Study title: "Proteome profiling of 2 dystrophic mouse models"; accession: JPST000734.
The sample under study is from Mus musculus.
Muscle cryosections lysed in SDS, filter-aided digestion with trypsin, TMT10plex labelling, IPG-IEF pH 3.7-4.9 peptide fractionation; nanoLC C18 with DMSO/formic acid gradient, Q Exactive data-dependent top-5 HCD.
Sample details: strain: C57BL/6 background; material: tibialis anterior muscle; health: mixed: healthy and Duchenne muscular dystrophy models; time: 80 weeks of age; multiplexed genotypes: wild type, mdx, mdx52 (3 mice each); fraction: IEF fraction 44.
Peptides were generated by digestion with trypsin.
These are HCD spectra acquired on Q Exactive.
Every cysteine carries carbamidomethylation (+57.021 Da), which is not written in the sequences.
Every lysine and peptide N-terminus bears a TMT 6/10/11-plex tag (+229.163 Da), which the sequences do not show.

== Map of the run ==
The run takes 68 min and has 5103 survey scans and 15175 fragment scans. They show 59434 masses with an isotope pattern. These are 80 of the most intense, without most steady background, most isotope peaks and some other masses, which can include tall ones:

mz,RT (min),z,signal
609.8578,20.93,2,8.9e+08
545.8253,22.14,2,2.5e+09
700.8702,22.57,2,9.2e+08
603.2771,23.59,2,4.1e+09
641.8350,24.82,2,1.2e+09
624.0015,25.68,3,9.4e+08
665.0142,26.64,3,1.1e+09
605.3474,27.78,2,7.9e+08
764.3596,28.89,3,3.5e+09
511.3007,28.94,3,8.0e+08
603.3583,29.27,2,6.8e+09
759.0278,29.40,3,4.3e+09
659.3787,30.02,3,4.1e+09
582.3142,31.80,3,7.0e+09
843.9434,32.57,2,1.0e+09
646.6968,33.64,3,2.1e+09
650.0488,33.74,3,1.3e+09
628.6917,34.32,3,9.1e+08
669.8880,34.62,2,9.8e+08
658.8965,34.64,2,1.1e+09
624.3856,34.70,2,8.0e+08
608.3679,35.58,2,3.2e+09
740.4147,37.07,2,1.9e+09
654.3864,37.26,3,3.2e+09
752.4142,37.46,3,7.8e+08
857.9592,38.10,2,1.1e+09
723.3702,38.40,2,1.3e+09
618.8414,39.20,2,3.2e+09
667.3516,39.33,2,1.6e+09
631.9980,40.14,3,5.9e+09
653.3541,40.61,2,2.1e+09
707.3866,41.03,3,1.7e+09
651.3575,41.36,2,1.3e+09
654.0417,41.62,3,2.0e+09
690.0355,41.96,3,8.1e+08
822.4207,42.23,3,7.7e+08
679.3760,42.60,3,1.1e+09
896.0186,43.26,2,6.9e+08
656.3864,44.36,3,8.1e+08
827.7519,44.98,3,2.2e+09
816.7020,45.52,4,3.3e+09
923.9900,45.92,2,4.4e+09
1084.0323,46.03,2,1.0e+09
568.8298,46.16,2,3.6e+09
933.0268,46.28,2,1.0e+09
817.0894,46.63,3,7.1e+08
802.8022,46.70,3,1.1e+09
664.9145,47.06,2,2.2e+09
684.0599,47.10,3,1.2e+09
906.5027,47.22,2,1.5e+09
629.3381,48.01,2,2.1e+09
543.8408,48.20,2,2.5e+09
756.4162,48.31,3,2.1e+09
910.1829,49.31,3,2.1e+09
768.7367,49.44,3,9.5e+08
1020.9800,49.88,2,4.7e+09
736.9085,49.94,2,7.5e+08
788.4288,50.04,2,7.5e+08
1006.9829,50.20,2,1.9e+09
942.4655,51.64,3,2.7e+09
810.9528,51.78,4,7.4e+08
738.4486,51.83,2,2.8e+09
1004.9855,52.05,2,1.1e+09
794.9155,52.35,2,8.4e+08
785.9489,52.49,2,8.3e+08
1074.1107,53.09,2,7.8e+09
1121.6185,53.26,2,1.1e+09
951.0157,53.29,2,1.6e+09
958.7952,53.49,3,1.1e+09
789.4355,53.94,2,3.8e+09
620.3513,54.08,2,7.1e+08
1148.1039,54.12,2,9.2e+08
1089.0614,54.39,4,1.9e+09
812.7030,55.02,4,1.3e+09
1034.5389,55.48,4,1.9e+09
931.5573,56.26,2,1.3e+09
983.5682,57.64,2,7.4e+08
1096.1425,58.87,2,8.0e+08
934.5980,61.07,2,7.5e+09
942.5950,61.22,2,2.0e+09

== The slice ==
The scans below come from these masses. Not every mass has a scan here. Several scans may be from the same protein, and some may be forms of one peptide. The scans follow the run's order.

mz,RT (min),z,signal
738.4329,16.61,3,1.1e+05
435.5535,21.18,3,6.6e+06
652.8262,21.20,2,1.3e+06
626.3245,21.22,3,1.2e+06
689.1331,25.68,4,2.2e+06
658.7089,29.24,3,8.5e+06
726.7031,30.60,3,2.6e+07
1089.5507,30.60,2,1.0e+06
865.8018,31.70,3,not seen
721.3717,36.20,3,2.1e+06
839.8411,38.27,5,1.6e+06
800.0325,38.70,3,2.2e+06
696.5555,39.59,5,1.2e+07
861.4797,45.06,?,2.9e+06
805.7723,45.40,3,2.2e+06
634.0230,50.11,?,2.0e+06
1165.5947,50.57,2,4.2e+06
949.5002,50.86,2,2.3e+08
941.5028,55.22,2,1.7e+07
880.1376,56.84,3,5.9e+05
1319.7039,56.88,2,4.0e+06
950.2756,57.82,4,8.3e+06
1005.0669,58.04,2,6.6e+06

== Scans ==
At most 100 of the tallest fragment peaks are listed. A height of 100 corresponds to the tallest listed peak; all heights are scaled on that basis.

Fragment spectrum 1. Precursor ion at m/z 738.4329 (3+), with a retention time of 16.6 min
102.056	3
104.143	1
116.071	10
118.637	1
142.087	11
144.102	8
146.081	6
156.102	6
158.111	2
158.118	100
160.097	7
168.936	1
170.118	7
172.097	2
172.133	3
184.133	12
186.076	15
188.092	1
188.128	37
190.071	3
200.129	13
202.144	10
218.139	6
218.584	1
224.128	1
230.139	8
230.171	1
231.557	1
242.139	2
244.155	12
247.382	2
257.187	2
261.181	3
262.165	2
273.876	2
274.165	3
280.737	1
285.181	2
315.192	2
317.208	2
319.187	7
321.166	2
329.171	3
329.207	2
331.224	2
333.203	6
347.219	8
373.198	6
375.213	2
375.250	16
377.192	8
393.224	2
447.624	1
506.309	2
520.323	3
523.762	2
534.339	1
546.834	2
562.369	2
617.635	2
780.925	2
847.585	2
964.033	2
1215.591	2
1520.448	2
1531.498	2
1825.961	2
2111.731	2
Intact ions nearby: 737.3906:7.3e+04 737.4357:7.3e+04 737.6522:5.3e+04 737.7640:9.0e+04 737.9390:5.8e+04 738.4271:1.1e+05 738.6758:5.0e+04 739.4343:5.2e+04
Best hit: unassigned

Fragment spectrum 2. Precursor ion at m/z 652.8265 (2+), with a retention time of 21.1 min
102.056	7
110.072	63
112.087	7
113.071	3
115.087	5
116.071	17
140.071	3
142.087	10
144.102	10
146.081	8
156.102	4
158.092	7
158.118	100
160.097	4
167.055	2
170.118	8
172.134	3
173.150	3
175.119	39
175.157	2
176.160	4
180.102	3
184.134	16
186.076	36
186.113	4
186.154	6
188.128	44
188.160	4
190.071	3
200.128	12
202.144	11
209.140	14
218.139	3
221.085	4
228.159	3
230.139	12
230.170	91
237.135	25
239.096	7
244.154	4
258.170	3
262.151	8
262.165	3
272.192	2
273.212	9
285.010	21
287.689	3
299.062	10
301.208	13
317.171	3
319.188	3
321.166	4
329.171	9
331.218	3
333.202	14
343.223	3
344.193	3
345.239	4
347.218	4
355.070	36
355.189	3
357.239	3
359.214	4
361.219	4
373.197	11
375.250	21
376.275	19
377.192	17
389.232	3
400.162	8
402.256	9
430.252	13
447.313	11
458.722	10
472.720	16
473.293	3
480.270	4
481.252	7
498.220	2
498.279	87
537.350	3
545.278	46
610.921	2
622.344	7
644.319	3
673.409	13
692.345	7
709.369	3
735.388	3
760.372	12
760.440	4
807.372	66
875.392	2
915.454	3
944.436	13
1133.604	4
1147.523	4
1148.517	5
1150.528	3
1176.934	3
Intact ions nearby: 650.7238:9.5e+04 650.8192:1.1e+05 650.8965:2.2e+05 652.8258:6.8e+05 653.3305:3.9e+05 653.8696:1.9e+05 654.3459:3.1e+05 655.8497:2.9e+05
Best hit: AEDFDHVSR (prob. 0.99)
Protein: OTU domain-containing protein 4 (Otud4, B2RRE7)
Assigned peaks: 175.119 is y1, 262.151 is y2, 361.219 is y3, 498.279 is y4, 760.372 is y6, 875.392 is y7, 301.208 is b1, 430.252 is b2, 545.278 is b3, 692.345 is b4, 807.372 is b5, 944.436 is b6, 472.720 is b6^2, 158.092 is y1-NH3, 344.193 is y3-NH3, 480.270 is y4-H2O, 481.252 is y4-NH3, 273.212 is a1, 402.256 is a2, 644.319 is prec-NH3^2, 400.162 is internal-FDH, 102.056 is imm E, 110.072 is imm H, 112.087 is imm R-NH3, 230.170 is whole tag

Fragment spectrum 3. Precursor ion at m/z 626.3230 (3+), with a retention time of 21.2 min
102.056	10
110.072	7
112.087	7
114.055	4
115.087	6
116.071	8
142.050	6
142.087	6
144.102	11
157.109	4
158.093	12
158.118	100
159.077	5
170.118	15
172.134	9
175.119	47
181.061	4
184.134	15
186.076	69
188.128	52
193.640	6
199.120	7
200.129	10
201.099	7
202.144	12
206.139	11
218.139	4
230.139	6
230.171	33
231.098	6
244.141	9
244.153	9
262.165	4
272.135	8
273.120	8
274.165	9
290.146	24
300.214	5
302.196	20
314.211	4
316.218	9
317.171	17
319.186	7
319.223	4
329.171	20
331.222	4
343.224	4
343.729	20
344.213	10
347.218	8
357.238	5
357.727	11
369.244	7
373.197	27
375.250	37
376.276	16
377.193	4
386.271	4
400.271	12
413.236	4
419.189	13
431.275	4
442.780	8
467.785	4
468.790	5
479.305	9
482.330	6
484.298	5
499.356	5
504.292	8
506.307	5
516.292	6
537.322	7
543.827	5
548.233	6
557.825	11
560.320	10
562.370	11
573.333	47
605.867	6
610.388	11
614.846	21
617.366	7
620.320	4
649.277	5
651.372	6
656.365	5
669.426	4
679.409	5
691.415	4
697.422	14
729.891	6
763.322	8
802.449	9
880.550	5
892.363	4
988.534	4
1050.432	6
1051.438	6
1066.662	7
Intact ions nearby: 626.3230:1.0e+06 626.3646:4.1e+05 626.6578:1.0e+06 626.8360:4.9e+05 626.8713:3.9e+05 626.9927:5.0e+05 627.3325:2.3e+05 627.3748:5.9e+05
Best hit: RLQSIGTENTEEN[+0.9840]R (prob. 0.99)
Protein: Fructose-bisphosphate aldolase A (Aldoa, P05064)
Assigned peaks: 175.119 is y1, 290.146 is y2, 419.189 is y3, 548.233 is y4, 649.277 is y5, 763.322 is y6, 892.363 is y7, 1050.432 is y9, 386.271 is b1, 193.640 is b1^2, 499.356 is b2, 314.211 is b3^2, 357.727 is b4^2, 442.780 is b6^2, 557.825 is b8^2, 614.846 is b9^2, 729.891 is b11^2, 157.109 is y1-H2O, 158.093 is y1-NH3, 272.135 is y2-H2O, 273.120 is y2-NH3, 482.330 is b2-NH3, 610.388 is b3-NH3, 697.422 is b4-NH3, 484.298 is b7-H2O^2, 656.365 is b10-H2O^2, 620.320 is prec-H2O^3, 102.056 is imm E, 112.087 is imm R-NH3, 230.171 is whole tag, 1051.438 is y9 iso1

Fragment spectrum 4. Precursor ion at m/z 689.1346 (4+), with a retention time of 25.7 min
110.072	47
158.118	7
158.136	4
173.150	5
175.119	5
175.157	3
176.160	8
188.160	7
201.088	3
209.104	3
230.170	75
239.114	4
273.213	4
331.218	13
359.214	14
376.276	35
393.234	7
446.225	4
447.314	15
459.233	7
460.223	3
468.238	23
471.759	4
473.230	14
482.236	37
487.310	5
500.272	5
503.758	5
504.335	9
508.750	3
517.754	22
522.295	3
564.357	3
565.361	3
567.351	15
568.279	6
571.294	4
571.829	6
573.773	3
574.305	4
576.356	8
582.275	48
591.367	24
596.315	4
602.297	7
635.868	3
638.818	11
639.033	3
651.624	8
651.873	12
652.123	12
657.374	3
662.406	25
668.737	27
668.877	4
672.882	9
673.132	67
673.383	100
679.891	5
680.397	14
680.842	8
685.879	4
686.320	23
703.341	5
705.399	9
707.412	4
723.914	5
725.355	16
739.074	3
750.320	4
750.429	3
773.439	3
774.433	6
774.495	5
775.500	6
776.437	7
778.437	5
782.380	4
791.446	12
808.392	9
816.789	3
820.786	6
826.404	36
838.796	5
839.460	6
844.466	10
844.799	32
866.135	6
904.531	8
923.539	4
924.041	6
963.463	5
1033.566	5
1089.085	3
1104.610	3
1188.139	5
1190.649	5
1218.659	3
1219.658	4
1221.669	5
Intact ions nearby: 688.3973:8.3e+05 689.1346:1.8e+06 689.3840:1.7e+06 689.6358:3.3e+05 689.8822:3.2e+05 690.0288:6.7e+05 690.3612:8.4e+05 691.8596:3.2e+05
Best hit: EM[+15.9949]EDKVTSPEKAEEAK (prob. 0.99)
Protein: cAMP-regulated phosphoprotein 19 (Arpp19, P56212)
Assigned peaks: 376.276 is y1, 447.314 is y2, 576.356 is y3, 705.399 is y4, 776.437 is y5, 567.351 is y6^2, 680.397 is y8^2, 723.914 is y9^2, 774.433 is y10^2, 668.737 is y12^3, 359.214 is b1, 750.320 is b4, 571.294 is b3-CH4SO, 686.320 is b4-CH4SO, 331.218 is a1, 673.132 is prec-CH4SO^4, 230.170 is whole tag, 673.383 is prec-CH4SO^4 iso1

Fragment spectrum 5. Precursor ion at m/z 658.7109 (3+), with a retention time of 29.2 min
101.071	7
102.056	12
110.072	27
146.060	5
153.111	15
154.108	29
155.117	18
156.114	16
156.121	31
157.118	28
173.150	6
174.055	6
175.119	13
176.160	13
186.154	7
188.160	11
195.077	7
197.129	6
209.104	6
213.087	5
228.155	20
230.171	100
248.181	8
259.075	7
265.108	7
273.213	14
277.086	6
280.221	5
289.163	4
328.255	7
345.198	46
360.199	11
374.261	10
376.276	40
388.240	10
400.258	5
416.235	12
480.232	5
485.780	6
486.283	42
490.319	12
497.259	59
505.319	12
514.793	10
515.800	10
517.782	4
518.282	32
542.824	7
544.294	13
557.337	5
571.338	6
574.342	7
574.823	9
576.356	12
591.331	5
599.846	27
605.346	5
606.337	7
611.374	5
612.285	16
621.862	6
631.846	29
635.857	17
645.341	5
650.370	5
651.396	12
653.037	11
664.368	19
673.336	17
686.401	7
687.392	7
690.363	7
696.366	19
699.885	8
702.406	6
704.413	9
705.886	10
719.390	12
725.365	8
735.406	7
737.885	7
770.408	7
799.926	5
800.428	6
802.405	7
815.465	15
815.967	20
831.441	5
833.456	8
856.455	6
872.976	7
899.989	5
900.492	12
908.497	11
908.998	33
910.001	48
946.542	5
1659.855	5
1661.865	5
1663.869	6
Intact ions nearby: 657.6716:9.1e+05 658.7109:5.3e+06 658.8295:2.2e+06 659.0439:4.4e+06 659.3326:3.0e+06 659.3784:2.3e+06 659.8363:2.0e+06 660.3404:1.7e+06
Best hit: unknown

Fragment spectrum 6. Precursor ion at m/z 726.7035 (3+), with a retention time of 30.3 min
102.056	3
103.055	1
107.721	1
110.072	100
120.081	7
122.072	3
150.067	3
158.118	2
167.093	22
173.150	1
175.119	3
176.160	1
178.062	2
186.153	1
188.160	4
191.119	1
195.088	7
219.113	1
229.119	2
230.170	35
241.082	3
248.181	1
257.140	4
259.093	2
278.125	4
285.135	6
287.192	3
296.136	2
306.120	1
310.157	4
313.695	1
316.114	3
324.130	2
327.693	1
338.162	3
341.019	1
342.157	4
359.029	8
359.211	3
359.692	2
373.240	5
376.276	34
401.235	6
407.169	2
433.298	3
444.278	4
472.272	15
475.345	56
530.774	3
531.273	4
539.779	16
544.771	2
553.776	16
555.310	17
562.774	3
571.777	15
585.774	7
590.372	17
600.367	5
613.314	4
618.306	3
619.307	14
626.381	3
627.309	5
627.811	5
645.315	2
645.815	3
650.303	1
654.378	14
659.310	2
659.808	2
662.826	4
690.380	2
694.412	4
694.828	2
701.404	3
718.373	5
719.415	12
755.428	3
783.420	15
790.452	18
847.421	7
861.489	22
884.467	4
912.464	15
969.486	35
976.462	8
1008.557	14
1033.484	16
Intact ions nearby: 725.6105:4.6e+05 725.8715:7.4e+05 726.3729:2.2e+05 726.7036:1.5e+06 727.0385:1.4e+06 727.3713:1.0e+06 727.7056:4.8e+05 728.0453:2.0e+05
Best hit: GNAM[+15.9949]VEEGHFAAEDVK (prob. 0.99)
Protein: Spectrin alpha chain, non-erythrocytic 1 (Sptan1, P16546)
Assigned peaks: 376.276 is y1, 475.345 is y2, 590.372 is y3, 719.415 is y4, 790.452 is y5, 861.489 is y6, 1008.557 is y7, 287.192 is b1, 401.235 is b2, 472.272 is b3, 619.307 is b4, 718.373 is b5, 847.421 is b6, 976.462 is b7, 1033.484 is b8, 585.774 is b9^2, 659.310 is b10^2, 694.828 is b11^2, 701.404 is y4-H2O, 555.310 is b4-CH4SO, 654.378 is b5-CH4SO, 783.420 is b6-CH4SO, 912.464 is b7-CH4SO, 969.486 is b8-CH4SO, 650.303 is b10-H2O^2, 373.240 is a2, 444.278 is a3, 690.380 is a5, 167.093 is internal-GH-CO, 191.119 is internal-FA-CO, 195.088 is internal-GH, 219.113 is internal-FA, 229.119 is internal-VE, 241.082 is internal-EE-H2O, 257.140 is internal-HF-CO, 259.093 is internal-EE, 285.135 is internal-HF, 306.120 is internal-EGH-H2O, 316.114 is internal-EEG, 324.130 is internal-EGH, 342.157 is internal-GHF, 102.056 is imm E, 110.072 is imm H, 120.081 is imm F, 230.170 is whole tag, 659.808 is b10^2 iso1

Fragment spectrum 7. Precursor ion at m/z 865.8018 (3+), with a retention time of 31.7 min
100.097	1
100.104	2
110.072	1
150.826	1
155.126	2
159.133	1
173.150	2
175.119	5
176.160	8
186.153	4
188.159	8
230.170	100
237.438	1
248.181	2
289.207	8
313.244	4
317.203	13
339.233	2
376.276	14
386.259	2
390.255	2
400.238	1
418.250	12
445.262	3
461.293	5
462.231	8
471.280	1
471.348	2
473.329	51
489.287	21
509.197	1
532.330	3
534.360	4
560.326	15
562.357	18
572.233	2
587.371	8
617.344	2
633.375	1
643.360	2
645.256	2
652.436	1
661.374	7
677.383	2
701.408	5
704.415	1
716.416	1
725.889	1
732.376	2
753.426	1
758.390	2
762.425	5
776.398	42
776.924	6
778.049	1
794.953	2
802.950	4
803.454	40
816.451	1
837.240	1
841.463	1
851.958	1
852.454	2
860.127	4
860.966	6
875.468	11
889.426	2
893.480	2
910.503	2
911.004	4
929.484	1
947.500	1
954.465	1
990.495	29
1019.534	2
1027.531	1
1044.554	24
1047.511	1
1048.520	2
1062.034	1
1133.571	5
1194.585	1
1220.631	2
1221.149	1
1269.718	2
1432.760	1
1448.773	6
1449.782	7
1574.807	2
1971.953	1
Best hit: STAATDVN[+0.9840]GFKPSGSENPK (prob. 0.99)
Protein: OTU domain-containing protein 4 (Otud4, B2RRE7)
Assigned peaks: 376.276 is y1, 473.329 is y2, 587.371 is y3, 716.416 is y4, 803.454 is y5, 947.500 is y7, 1044.554 is y8, 701.408 is y9^2, 860.966 is y12^2, 910.503 is y13^2, 317.203 is b1, 418.250 is b2, 489.287 is b3, 560.326 is b4, 661.374 is b5, 776.398 is b6, 875.468 is b7, 990.495 is b8, 1047.511 is b9, 1194.585 is b10, 1062.034 is b17^2, 929.484 is y7-H2O, 1027.531 is y8-NH3, 851.958 is y12-H2O^2, 852.454 is y12-NH3^2, 400.238 is b2-H2O, 471.280 is b3-H2O, 643.360 is b5-H2O, 758.390 is b6-H2O, 289.207 is a1, 390.255 is a2, 461.293 is a3, 532.330 is a4, 633.375 is a5, 860.127 is prec-NH3^3, 562.357 is internal-GFK, 572.233 is internal-PSGSEN, 677.383 is internal-N[+0.9840]GFK, 230.170 is whole tag

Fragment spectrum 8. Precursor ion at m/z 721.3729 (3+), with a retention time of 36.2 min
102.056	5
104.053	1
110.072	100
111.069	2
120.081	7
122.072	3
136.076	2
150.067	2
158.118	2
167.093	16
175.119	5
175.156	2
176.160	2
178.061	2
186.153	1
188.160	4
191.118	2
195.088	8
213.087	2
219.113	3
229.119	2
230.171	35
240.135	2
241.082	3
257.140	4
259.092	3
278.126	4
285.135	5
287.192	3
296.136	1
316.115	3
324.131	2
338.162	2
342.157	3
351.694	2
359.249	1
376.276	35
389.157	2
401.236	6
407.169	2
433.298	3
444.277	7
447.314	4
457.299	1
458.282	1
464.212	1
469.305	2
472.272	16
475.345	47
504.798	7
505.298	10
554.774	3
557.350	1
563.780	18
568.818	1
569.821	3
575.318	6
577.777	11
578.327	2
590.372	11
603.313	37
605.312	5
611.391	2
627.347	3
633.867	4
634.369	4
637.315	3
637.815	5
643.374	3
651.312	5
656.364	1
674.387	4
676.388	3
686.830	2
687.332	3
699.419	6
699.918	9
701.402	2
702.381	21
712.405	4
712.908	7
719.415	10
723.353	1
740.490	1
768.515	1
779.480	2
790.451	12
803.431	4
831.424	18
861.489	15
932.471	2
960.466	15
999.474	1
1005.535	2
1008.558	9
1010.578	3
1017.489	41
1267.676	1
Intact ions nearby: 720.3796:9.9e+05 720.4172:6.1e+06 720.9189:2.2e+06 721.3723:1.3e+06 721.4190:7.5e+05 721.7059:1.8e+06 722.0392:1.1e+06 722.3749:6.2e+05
Against scan 6, the neutral mass is about 15.99 Da lighter. The peaks in common include scan 6's b3, y1, y2, y3, y4, y5, y6 and y7. Moved by the same mass: scan 6's b4 to 603.313, b5 to 702.381, b6 to 831.424, b7 to 960.466, b8 to 1017.489.
Best hit: GNAMVEEGHFAAEDVK (prob. 0.99)
Protein: Spectrin alpha chain, non-erythrocytic 1 (Sptan1, P16546)
Assigned peaks: 376.276 is y1, 475.345 is y2, 590.372 is y3, 719.415 is y4, 790.451 is y5, 861.489 is y6, 1008.558 is y7, 287.192 is b1, 401.236 is b2, 472.272 is b3, 603.313 is b4, 702.381 is b5, 831.424 is b6, 960.466 is b7, 1017.489 is b8, 577.777 is b9^2, 651.312 is b10^2, 686.830 is b11^2, 359.249 is y1-NH3, 701.402 is y4-H2O, 351.694 is y4-NH3^2, 999.474 is b8-H2O, 444.277 is a3, 575.318 is a4, 674.387 is a5, 803.431 is a6, 932.471 is a7, 167.093 is internal-GH-CO, 191.118 is internal-FA-CO, 195.088 is internal-GH, 219.113 is internal-FA, 229.119 is internal-VE, 241.082 is internal-EE-H2O, 257.140 is internal-HF-CO, 259.092 is internal-EE, 285.135 is internal-HF, 316.115 is internal-EEG, 324.131 is internal-EGH, 342.157 is internal-GHF, 102.056 is imm E, 104.053 is imm M, 110.072 is imm H, 120.081 is imm F, 230.171 is whole tag, 687.332 is b11^2 iso1

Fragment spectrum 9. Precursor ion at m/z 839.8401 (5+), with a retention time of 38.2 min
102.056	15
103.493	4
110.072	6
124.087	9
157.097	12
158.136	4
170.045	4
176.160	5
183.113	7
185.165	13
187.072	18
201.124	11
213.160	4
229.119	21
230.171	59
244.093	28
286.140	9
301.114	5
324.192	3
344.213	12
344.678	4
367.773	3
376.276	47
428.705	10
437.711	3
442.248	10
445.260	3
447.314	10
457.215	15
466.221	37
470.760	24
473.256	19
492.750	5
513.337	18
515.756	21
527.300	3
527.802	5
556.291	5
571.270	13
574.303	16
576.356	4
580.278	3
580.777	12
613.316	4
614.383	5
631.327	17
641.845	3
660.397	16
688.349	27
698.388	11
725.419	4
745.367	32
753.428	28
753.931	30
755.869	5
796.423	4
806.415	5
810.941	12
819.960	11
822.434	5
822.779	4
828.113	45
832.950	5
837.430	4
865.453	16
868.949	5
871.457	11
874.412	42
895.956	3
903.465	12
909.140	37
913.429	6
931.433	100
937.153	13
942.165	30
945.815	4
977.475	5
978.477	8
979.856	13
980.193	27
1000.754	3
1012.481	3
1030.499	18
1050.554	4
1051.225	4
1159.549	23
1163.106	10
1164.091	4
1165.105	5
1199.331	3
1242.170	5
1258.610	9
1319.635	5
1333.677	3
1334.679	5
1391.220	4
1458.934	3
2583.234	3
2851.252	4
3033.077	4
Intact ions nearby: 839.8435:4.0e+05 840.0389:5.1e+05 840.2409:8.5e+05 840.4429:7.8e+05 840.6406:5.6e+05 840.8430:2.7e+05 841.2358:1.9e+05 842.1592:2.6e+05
Best hit: NETGGGEGVEVLVNEPYEKDDGEKGQYTHK (prob. 0.99)
Protein: Phosphatidylinositol transfer protein alpha isoform (Pitpna, P53810)
Assigned peaks: 376.276 is y1, 513.337 is y2, 614.383 is y3, 660.397 is y7^2, 753.428 is y9^2, 810.941 is y10^2, 698.388 is y12^3, 828.113 is y15^3, 909.140 is y17^3, 942.165 is y18^3, 979.856 is y19^3, 344.213 is b1, 473.256 is b2, 574.303 is b3, 631.327 is b4, 688.349 is b5, 745.367 is b6, 874.412 is b7, 931.433 is b8, 1030.499 is b9, 1159.549 is b10, 1258.610 is b11, 556.291 is b3-H2O, 613.316 is b4-H2O, 913.429 is b8-H2O, 1012.481 is b9-H2O, 445.260 is a2, 157.097 is internal-GV, 185.165 is internal-VL-CO, 187.072 is internal-GE, 201.124 is internal-VE-CO, 213.160 is internal-VL, 229.119 is internal-VE, 244.093 is internal-NE, 286.140 is internal-EGV, 301.114 is internal-GGGE, 977.475 is internal-PYEKDD, 102.056 is imm E, 110.072 is imm H, 230.171 is whole tag, 753.931 is y9^2 iso1, 980.193 is y19^3 iso1

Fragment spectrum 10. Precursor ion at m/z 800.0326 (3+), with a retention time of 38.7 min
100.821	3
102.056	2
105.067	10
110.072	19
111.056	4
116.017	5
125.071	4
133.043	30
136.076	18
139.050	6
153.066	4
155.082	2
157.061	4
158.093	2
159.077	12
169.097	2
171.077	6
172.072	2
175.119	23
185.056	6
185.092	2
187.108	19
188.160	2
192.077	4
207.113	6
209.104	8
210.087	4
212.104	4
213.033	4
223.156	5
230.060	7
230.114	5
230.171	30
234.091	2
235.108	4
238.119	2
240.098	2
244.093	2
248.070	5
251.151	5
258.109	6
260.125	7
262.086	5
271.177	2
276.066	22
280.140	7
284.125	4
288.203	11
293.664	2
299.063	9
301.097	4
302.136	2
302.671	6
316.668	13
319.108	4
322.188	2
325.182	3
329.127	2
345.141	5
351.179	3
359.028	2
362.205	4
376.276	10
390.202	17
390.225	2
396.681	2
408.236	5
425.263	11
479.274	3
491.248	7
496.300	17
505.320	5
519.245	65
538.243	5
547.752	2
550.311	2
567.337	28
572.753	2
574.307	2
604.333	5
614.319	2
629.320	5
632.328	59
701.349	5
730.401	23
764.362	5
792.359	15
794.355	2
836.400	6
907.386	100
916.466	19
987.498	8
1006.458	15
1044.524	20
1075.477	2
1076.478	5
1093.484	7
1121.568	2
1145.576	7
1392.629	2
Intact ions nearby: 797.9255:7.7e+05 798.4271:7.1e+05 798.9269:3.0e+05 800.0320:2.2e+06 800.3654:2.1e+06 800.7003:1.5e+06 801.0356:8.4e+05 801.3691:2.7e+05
Best hit: CELCDVSCTGADAYAAHIR (prob. 0.99)
Protein: Zinc finger RNA-binding protein (Zfr, O88532)
Assigned peaks: 175.119 is y1, 288.203 is y2, 425.263 is y3, 496.300 is y4, 567.337 is y5, 730.401 is y6, 916.466 is y8, 987.498 is y9, 1044.524 is y10, 1145.576 is y11, 1392.629 is y13, 390.202 is b1, 519.245 is b2, 632.328 is b3, 792.359 is b4, 907.386 is b5, 1006.458 is b6, 1093.484 is b7, 158.093 is y1-NH3, 271.177 is y2-NH3, 408.236 is y3-NH3, 479.274 is y4-NH3, 550.311 is y5-NH3, 614.319 is b3-H2O, 1075.477 is b7-H2O, 362.205 is a1, 491.248 is a2, 604.333 is a3, 764.362 is a4, 794.355 is prec-NH3^3, 159.077 is internal-TG, 169.097 is internal-VS-H2O, 187.108 is internal-VS, 207.113 is internal-AY-CO, 209.104 is internal-AH, 212.104 is internal-TGA-H2O, 223.156 is internal-HI-CO, 230.060 is internal-SC-H2O, 230.114 is internal-TGA, 234.091 is internal-CT-CO, 235.108 is internal-AY, 244.093 is internal-GAD, 248.070 is internal-SC, 251.151 is internal-HI, 258.109 is internal-ADA, 262.086 is internal-CT, 276.066 is internal-CD, 280.140 is internal-AAH, 284.125 is internal-DVS-H2O, 301.097 is internal-CTG-H2O, 302.136 is internal-DVS, 319.108 is internal-CTG, 322.188 is internal-AHI, 345.141 is internal-TGAD, 102.056 is imm E, 110.072 is imm H, 133.043 is imm C(cam), 136.076 is imm Y, 230.171 is whole tag

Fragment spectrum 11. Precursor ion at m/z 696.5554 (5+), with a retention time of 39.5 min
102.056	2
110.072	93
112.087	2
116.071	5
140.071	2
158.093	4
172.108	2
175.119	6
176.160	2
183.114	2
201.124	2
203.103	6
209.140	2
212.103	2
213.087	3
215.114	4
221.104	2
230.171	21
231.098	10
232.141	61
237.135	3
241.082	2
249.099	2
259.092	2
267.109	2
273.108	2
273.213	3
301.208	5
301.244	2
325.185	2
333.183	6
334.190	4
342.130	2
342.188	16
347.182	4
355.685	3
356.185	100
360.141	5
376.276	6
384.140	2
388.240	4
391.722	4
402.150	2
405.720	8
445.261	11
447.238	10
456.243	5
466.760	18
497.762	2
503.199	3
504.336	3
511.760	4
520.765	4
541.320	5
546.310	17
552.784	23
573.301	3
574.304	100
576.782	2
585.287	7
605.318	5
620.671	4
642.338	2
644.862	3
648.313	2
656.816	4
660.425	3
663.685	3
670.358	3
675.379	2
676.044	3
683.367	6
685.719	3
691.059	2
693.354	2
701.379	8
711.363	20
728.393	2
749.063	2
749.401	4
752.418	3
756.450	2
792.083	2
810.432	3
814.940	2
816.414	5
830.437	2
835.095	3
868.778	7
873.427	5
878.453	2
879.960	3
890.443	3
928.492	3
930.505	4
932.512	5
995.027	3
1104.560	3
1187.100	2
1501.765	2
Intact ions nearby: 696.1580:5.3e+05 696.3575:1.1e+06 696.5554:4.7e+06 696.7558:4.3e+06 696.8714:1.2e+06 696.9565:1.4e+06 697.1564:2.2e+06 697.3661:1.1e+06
Best hit: unknown

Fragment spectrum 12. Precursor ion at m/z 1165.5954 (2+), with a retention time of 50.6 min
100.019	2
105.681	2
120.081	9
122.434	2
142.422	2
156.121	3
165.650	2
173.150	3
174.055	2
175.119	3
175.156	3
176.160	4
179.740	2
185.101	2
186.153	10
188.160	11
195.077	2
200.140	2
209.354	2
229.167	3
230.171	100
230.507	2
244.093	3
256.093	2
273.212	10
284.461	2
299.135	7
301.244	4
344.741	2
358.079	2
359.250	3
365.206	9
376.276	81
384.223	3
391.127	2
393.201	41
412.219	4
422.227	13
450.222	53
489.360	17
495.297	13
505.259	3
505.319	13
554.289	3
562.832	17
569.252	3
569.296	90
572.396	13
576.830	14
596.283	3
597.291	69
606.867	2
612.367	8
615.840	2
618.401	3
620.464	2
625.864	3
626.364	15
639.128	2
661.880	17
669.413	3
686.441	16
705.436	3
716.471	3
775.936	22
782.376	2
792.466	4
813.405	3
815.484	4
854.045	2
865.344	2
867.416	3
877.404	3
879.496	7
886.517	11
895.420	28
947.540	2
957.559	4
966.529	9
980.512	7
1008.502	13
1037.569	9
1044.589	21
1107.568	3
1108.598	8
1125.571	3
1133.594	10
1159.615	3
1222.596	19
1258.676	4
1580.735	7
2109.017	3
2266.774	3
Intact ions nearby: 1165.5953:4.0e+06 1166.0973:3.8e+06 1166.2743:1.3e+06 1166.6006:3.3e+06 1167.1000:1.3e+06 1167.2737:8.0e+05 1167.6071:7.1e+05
Best hit: M[+31.9898]GFPSNIVDSAAENM[+15.9949]IK (prob. 0.90)
Protein: Succinate--CoA ligase [ADP-forming] subunit beta, mitochondrial (Sucla2, Q9Z2I9)
Assigned peaks: 376.276 is y1, 489.360 is y2, 1108.598 is y8, 393.201 is b1, 450.222 is b2, 597.291 is b3, 895.420 is b6, 1008.502 is b7, 1107.568 is b8, 1222.596 is b9, 1580.735 is b13, 359.250 is y1-NH3, 572.396 is y3-CH4SO, 686.441 is y4-CH4SO, 815.484 is y5-CH4SO, 886.517 is y6-CH4SO, 957.559 is y7-CH4SO, 1044.589 is y8-CH4SO, 1159.615 is y9-CH4SO, 877.404 is b6-H2O, 365.206 is a1, 422.227 is a2, 569.296 is a3, 980.512 is a7, 1133.594 is prec-CH4SO^2, 244.093 is internal-EN, 299.135 is internal-PSN, 391.127 is internal-ENM[+15.9949], 412.219 is internal-PSNI, 120.081 is imm F, 230.171 is whole tag

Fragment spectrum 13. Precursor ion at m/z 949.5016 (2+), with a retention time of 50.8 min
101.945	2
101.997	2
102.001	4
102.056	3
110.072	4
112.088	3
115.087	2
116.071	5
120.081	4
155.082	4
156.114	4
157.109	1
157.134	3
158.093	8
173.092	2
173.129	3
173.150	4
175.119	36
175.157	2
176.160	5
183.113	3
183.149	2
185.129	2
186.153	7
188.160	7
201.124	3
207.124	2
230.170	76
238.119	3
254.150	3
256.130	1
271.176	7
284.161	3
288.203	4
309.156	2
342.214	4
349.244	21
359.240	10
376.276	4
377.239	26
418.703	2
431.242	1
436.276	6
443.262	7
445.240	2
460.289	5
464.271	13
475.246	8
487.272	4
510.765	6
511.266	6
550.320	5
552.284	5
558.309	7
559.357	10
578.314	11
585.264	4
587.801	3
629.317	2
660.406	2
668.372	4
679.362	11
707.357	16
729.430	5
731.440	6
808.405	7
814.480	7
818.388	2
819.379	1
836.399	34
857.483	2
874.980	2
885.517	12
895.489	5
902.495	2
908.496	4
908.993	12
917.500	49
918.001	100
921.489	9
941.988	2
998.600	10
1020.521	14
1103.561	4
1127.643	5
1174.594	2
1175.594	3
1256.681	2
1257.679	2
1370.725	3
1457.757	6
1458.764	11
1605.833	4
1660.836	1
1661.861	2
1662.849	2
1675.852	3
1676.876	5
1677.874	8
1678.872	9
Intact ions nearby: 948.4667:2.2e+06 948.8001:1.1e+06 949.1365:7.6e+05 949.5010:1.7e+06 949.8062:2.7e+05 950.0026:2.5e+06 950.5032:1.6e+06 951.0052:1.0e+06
Best hit: FSNEEIAM[+15.9949]ATVTALR (prob. 0.99)
Protein: Fructose-bisphosphate aldolase A (Aldoa, P05064)
Assigned peaks: 175.119 is y1, 288.203 is y2, 359.240 is y3, 460.289 is y4, 559.357 is y5, 660.406 is y6, 731.440 is y7, 377.239 is b1, 464.271 is b2, 578.314 is b3, 707.357 is b4, 836.399 is b5, 1020.521 is b7, 157.109 is y1-H2O, 158.093 is y1-NH3, 271.176 is y2-NH3, 342.214 is y3-NH3, 443.262 is y4-NH3, 814.480 is y8-CH4SO, 885.517 is y9-CH4SO, 998.600 is y10-CH4SO, 1127.643 is y11-CH4SO, 1256.681 is y12-CH4SO, 1370.725 is y13-CH4SO, 1457.757 is y14-CH4SO, 818.388 is b5-H2O, 819.379 is b5-NH3, 1103.561 is b8-CH4SO, 1174.594 is b9-CH4SO, 349.244 is a1, 436.276 is a2, 550.320 is a3, 679.362 is a4, 808.405 is a5, 917.500 is prec-CH4SO^2, 102.056 is imm E, 112.088 is imm R-NH3, 120.081 is imm F, 230.170 is whole tag, 918.001 is prec-CH4SO^2 iso1, 1175.594 is b9-CH4SO iso1, 1257.679 is y12-CH4SO iso1, 1458.764 is y14-CH4SO iso1

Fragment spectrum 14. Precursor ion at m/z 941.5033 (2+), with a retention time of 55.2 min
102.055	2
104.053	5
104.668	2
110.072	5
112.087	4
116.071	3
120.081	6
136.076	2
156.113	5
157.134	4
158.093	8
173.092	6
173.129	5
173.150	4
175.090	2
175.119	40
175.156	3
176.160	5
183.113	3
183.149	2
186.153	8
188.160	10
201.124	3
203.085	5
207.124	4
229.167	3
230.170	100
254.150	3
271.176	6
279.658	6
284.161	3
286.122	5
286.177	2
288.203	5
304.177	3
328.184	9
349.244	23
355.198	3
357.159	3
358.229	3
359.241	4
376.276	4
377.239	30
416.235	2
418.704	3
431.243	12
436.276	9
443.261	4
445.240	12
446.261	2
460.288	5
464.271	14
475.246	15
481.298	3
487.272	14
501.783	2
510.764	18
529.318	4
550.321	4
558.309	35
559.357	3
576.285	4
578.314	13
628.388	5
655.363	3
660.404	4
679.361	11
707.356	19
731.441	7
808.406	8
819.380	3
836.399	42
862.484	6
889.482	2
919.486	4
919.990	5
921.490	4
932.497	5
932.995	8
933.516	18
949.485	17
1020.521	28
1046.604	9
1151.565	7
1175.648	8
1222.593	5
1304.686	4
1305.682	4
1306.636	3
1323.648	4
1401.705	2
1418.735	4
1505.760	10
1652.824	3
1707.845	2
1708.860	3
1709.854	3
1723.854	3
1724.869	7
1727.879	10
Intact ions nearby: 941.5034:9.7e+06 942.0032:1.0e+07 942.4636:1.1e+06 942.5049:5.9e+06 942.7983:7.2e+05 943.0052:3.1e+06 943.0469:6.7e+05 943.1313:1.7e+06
Compared with scan 13, the neutral mass is about 16.00 Da lighter. The peaks in common include scan 13's b7, y1, y2, y3, y4, y5, y6 and y7.
Best hit: FSNEEIAMATVTALR (prob. 0.99)
Protein: Fructose-bisphosphate aldolase A (Aldoa, P05064)
Assigned peaks: 175.119 is y1, 288.203 is y2, 359.241 is y3, 460.288 is y4, 559.357 is y5, 660.404 is y6, 731.441 is y7, 862.484 is y8, 933.516 is y9, 1046.604 is y10, 1175.648 is y11, 1304.686 is y12, 1418.735 is y13, 1505.760 is y14, 377.239 is b1, 464.271 is b2, 578.314 is b3, 707.356 is b4, 836.399 is b5, 949.485 is b6, 1020.521 is b7, 1151.565 is b8, 1222.593 is b9, 1323.648 is b10, 158.093 is y1-NH3, 271.176 is y2-NH3, 443.261 is y4-NH3, 1401.705 is y13-NH3, 446.261 is b2-H2O, 819.380 is b5-NH3, 349.244 is a1, 436.276 is a2, 550.321 is a3, 679.361 is a4, 808.406 is a5, 921.490 is a6, 932.497 is prec-H2O^2, 932.995 is prec-NH3^2, 173.092 is internal-AT, 173.129 is internal-TV-CO, 175.090 is internal-AM-CO, 183.113 is internal-TV-H2O, 201.124 is internal-TV, 203.085 is internal-AM, 286.177 is internal-TAL, 102.055 is imm E, 104.053 is imm M, 112.087 is imm R-NH3, 120.081 is imm F, 230.170 is whole tag, 1305.682 is y12 iso1

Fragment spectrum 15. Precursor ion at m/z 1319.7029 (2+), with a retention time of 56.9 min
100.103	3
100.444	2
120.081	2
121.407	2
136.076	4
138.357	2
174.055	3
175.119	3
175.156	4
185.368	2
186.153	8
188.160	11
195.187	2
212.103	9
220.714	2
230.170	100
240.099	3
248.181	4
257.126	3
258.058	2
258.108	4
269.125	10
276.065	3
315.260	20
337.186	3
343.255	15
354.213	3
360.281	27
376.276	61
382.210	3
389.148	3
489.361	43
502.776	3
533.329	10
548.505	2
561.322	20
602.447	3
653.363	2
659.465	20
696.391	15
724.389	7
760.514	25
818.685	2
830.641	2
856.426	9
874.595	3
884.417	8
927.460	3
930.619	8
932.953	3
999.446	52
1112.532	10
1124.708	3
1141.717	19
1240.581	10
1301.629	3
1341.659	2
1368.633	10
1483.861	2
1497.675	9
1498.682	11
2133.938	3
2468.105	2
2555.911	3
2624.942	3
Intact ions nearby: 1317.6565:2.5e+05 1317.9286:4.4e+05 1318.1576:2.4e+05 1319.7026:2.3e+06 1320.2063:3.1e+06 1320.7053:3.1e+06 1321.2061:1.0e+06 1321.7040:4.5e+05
Best hit: LW[+31.9898]YCDLQQEPNGITGILK (prob. 0.90)
Protein: Prolyl endopeptidase (Prep, Q9QUR6)
Assigned peaks: 376.276 is y1, 489.361 is y2, 602.447 is y3, 659.465 is y4, 760.514 is y5, 930.619 is y7, 1141.717 is y9, 343.255 is b1, 561.322 is b2, 724.389 is b3, 884.417 is b4, 999.446 is b5, 1112.532 is b6, 1240.581 is b7, 1368.633 is b8, 1497.675 is b9, 315.260 is a1, 533.329 is a2, 696.391 is a3, 856.426 is a4, 212.103 is internal-PN, 240.099 is internal-QE-H2O, 257.126 is internal-QQ, 258.108 is internal-QE, 269.125 is internal-PNG, 276.065 is internal-CD, 382.210 is internal-PNGI, 389.148 is internal-CDL, 136.076 is imm Y, 230.170 is whole tag, 1498.682 is b9 iso1

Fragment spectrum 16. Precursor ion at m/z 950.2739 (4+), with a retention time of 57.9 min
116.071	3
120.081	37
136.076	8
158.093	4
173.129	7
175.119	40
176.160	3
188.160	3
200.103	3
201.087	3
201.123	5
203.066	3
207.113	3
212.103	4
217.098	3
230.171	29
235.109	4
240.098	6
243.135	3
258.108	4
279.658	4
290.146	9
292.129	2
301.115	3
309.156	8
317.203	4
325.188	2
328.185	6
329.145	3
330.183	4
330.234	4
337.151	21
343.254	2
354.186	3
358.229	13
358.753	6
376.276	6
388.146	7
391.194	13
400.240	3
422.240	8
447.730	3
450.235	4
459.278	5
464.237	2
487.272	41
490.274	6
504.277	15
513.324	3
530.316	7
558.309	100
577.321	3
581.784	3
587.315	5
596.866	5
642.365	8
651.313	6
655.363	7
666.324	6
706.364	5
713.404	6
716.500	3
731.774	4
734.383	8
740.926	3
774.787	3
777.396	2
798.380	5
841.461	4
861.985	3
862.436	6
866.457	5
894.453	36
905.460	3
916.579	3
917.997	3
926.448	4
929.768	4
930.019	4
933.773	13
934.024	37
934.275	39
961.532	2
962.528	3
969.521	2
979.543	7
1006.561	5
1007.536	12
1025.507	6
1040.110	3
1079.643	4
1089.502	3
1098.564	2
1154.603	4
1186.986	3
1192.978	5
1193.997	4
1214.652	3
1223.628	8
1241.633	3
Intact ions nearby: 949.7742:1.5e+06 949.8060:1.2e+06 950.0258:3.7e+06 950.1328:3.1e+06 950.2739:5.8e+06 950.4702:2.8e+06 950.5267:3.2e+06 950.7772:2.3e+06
Best hit: SM[+15.9949]LEAQQEALEELKLESAELYAEAIKR with an M+2 precursor (prob. 0.90)
Protein: Large ribosomal subunit protein mL40 (Mrpl40, Q9Z2Q5)
Assigned peaks: 175.119 is y1, 716.500 is y4, 358.753 is y4^2, 916.579 is y6, 1079.643 is y7, 596.866 is y8^2, 1040.110 is y14^2, 317.203 is b1, 464.237 is b2, 577.321 is b3, 706.364 is b4, 777.396 is b5, 905.460 is b6, 158.093 is y1-NH3, 400.240 is b2-CH4SO, 513.324 is b3-CH4SO, 642.365 is b4-CH4SO, 713.404 is b5-CH4SO, 841.461 is b6-CH4SO, 969.521 is b7-CH4SO, 1098.564 is b8-CH4SO, 933.773 is prec-CH4SO^4, 136.076 is imm Y, 230.171 is whole tag, 934.024 is prec-CH4SO^4 iso1, 934.275 is prec-CH4SO^4 iso2

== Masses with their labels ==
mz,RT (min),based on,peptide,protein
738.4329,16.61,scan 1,unknown,-
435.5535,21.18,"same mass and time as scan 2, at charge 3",AEDFDHVSR,Otud4
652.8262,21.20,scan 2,AEDFDHVSR,Otud4
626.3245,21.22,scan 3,RLQSIGTENTEEN[+0.9840]R,Aldoa
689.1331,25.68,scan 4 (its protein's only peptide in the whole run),EM[+15.9949]EDKVTSPEKAEEAK,Arpp19 (rests on one peptide)
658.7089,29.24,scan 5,unknown,-
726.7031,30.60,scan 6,GNAM[+15.9949]VEEGHFAAEDVK,Sptan1
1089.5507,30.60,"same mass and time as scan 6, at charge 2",GNAM[+15.9949]VEEGHFAAEDVK,Sptan1
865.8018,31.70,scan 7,STAATDVN[+0.9840]GFKPSGSENPK,Otud4
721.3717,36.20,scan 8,GNAMVEEGHFAAEDVK,Sptan1
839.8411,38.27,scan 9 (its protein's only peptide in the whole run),NETGGGEGVEVLVNEPYEKDDGEKGQYTHK,Pitpna (rests on one peptide)
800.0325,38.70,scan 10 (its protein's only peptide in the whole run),CELCDVSCTGADAYAAHIR,Zfr (rests on one peptide)
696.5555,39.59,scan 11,unknown,-
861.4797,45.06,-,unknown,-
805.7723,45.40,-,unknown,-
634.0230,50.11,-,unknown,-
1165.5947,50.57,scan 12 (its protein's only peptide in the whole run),M[+31.9898]GFPSNIVDSAAENM[+15.9949]IK,Sucla2 (rests on one peptide)
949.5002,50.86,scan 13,FSNEEIAM[+15.9949]ATVTALR,Aldoa
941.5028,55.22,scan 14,FSNEEIAMATVTALR,Aldoa
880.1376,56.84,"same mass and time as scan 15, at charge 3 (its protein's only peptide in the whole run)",LW[+31.9898]YCDLQQEPNGITGILK,Prep (rests on one peptide)
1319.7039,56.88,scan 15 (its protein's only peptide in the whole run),LW[+31.9898]YCDLQQEPNGITGILK,Prep (rests on one peptide)
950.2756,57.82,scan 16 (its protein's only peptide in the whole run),SM[+15.9949]LEAQQEALEELKLESAELYAEAIKR with an M+2 precursor,Mrpl40 (rests on one peptide)
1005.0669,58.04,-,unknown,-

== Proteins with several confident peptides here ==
- Scans 2 and 7: 2 peptides of OTU domain-containing protein 4 (Otud4, B2RRE7). These scans cover residues 213-231 and 426-434 of its 1107 residues.
- Scans 3, 13 and 14: 2 peptides of Fructose-bisphosphate aldolase A (Aldoa, P05064). These scans cover residues 43-56 and 244-258 of its 364 residues.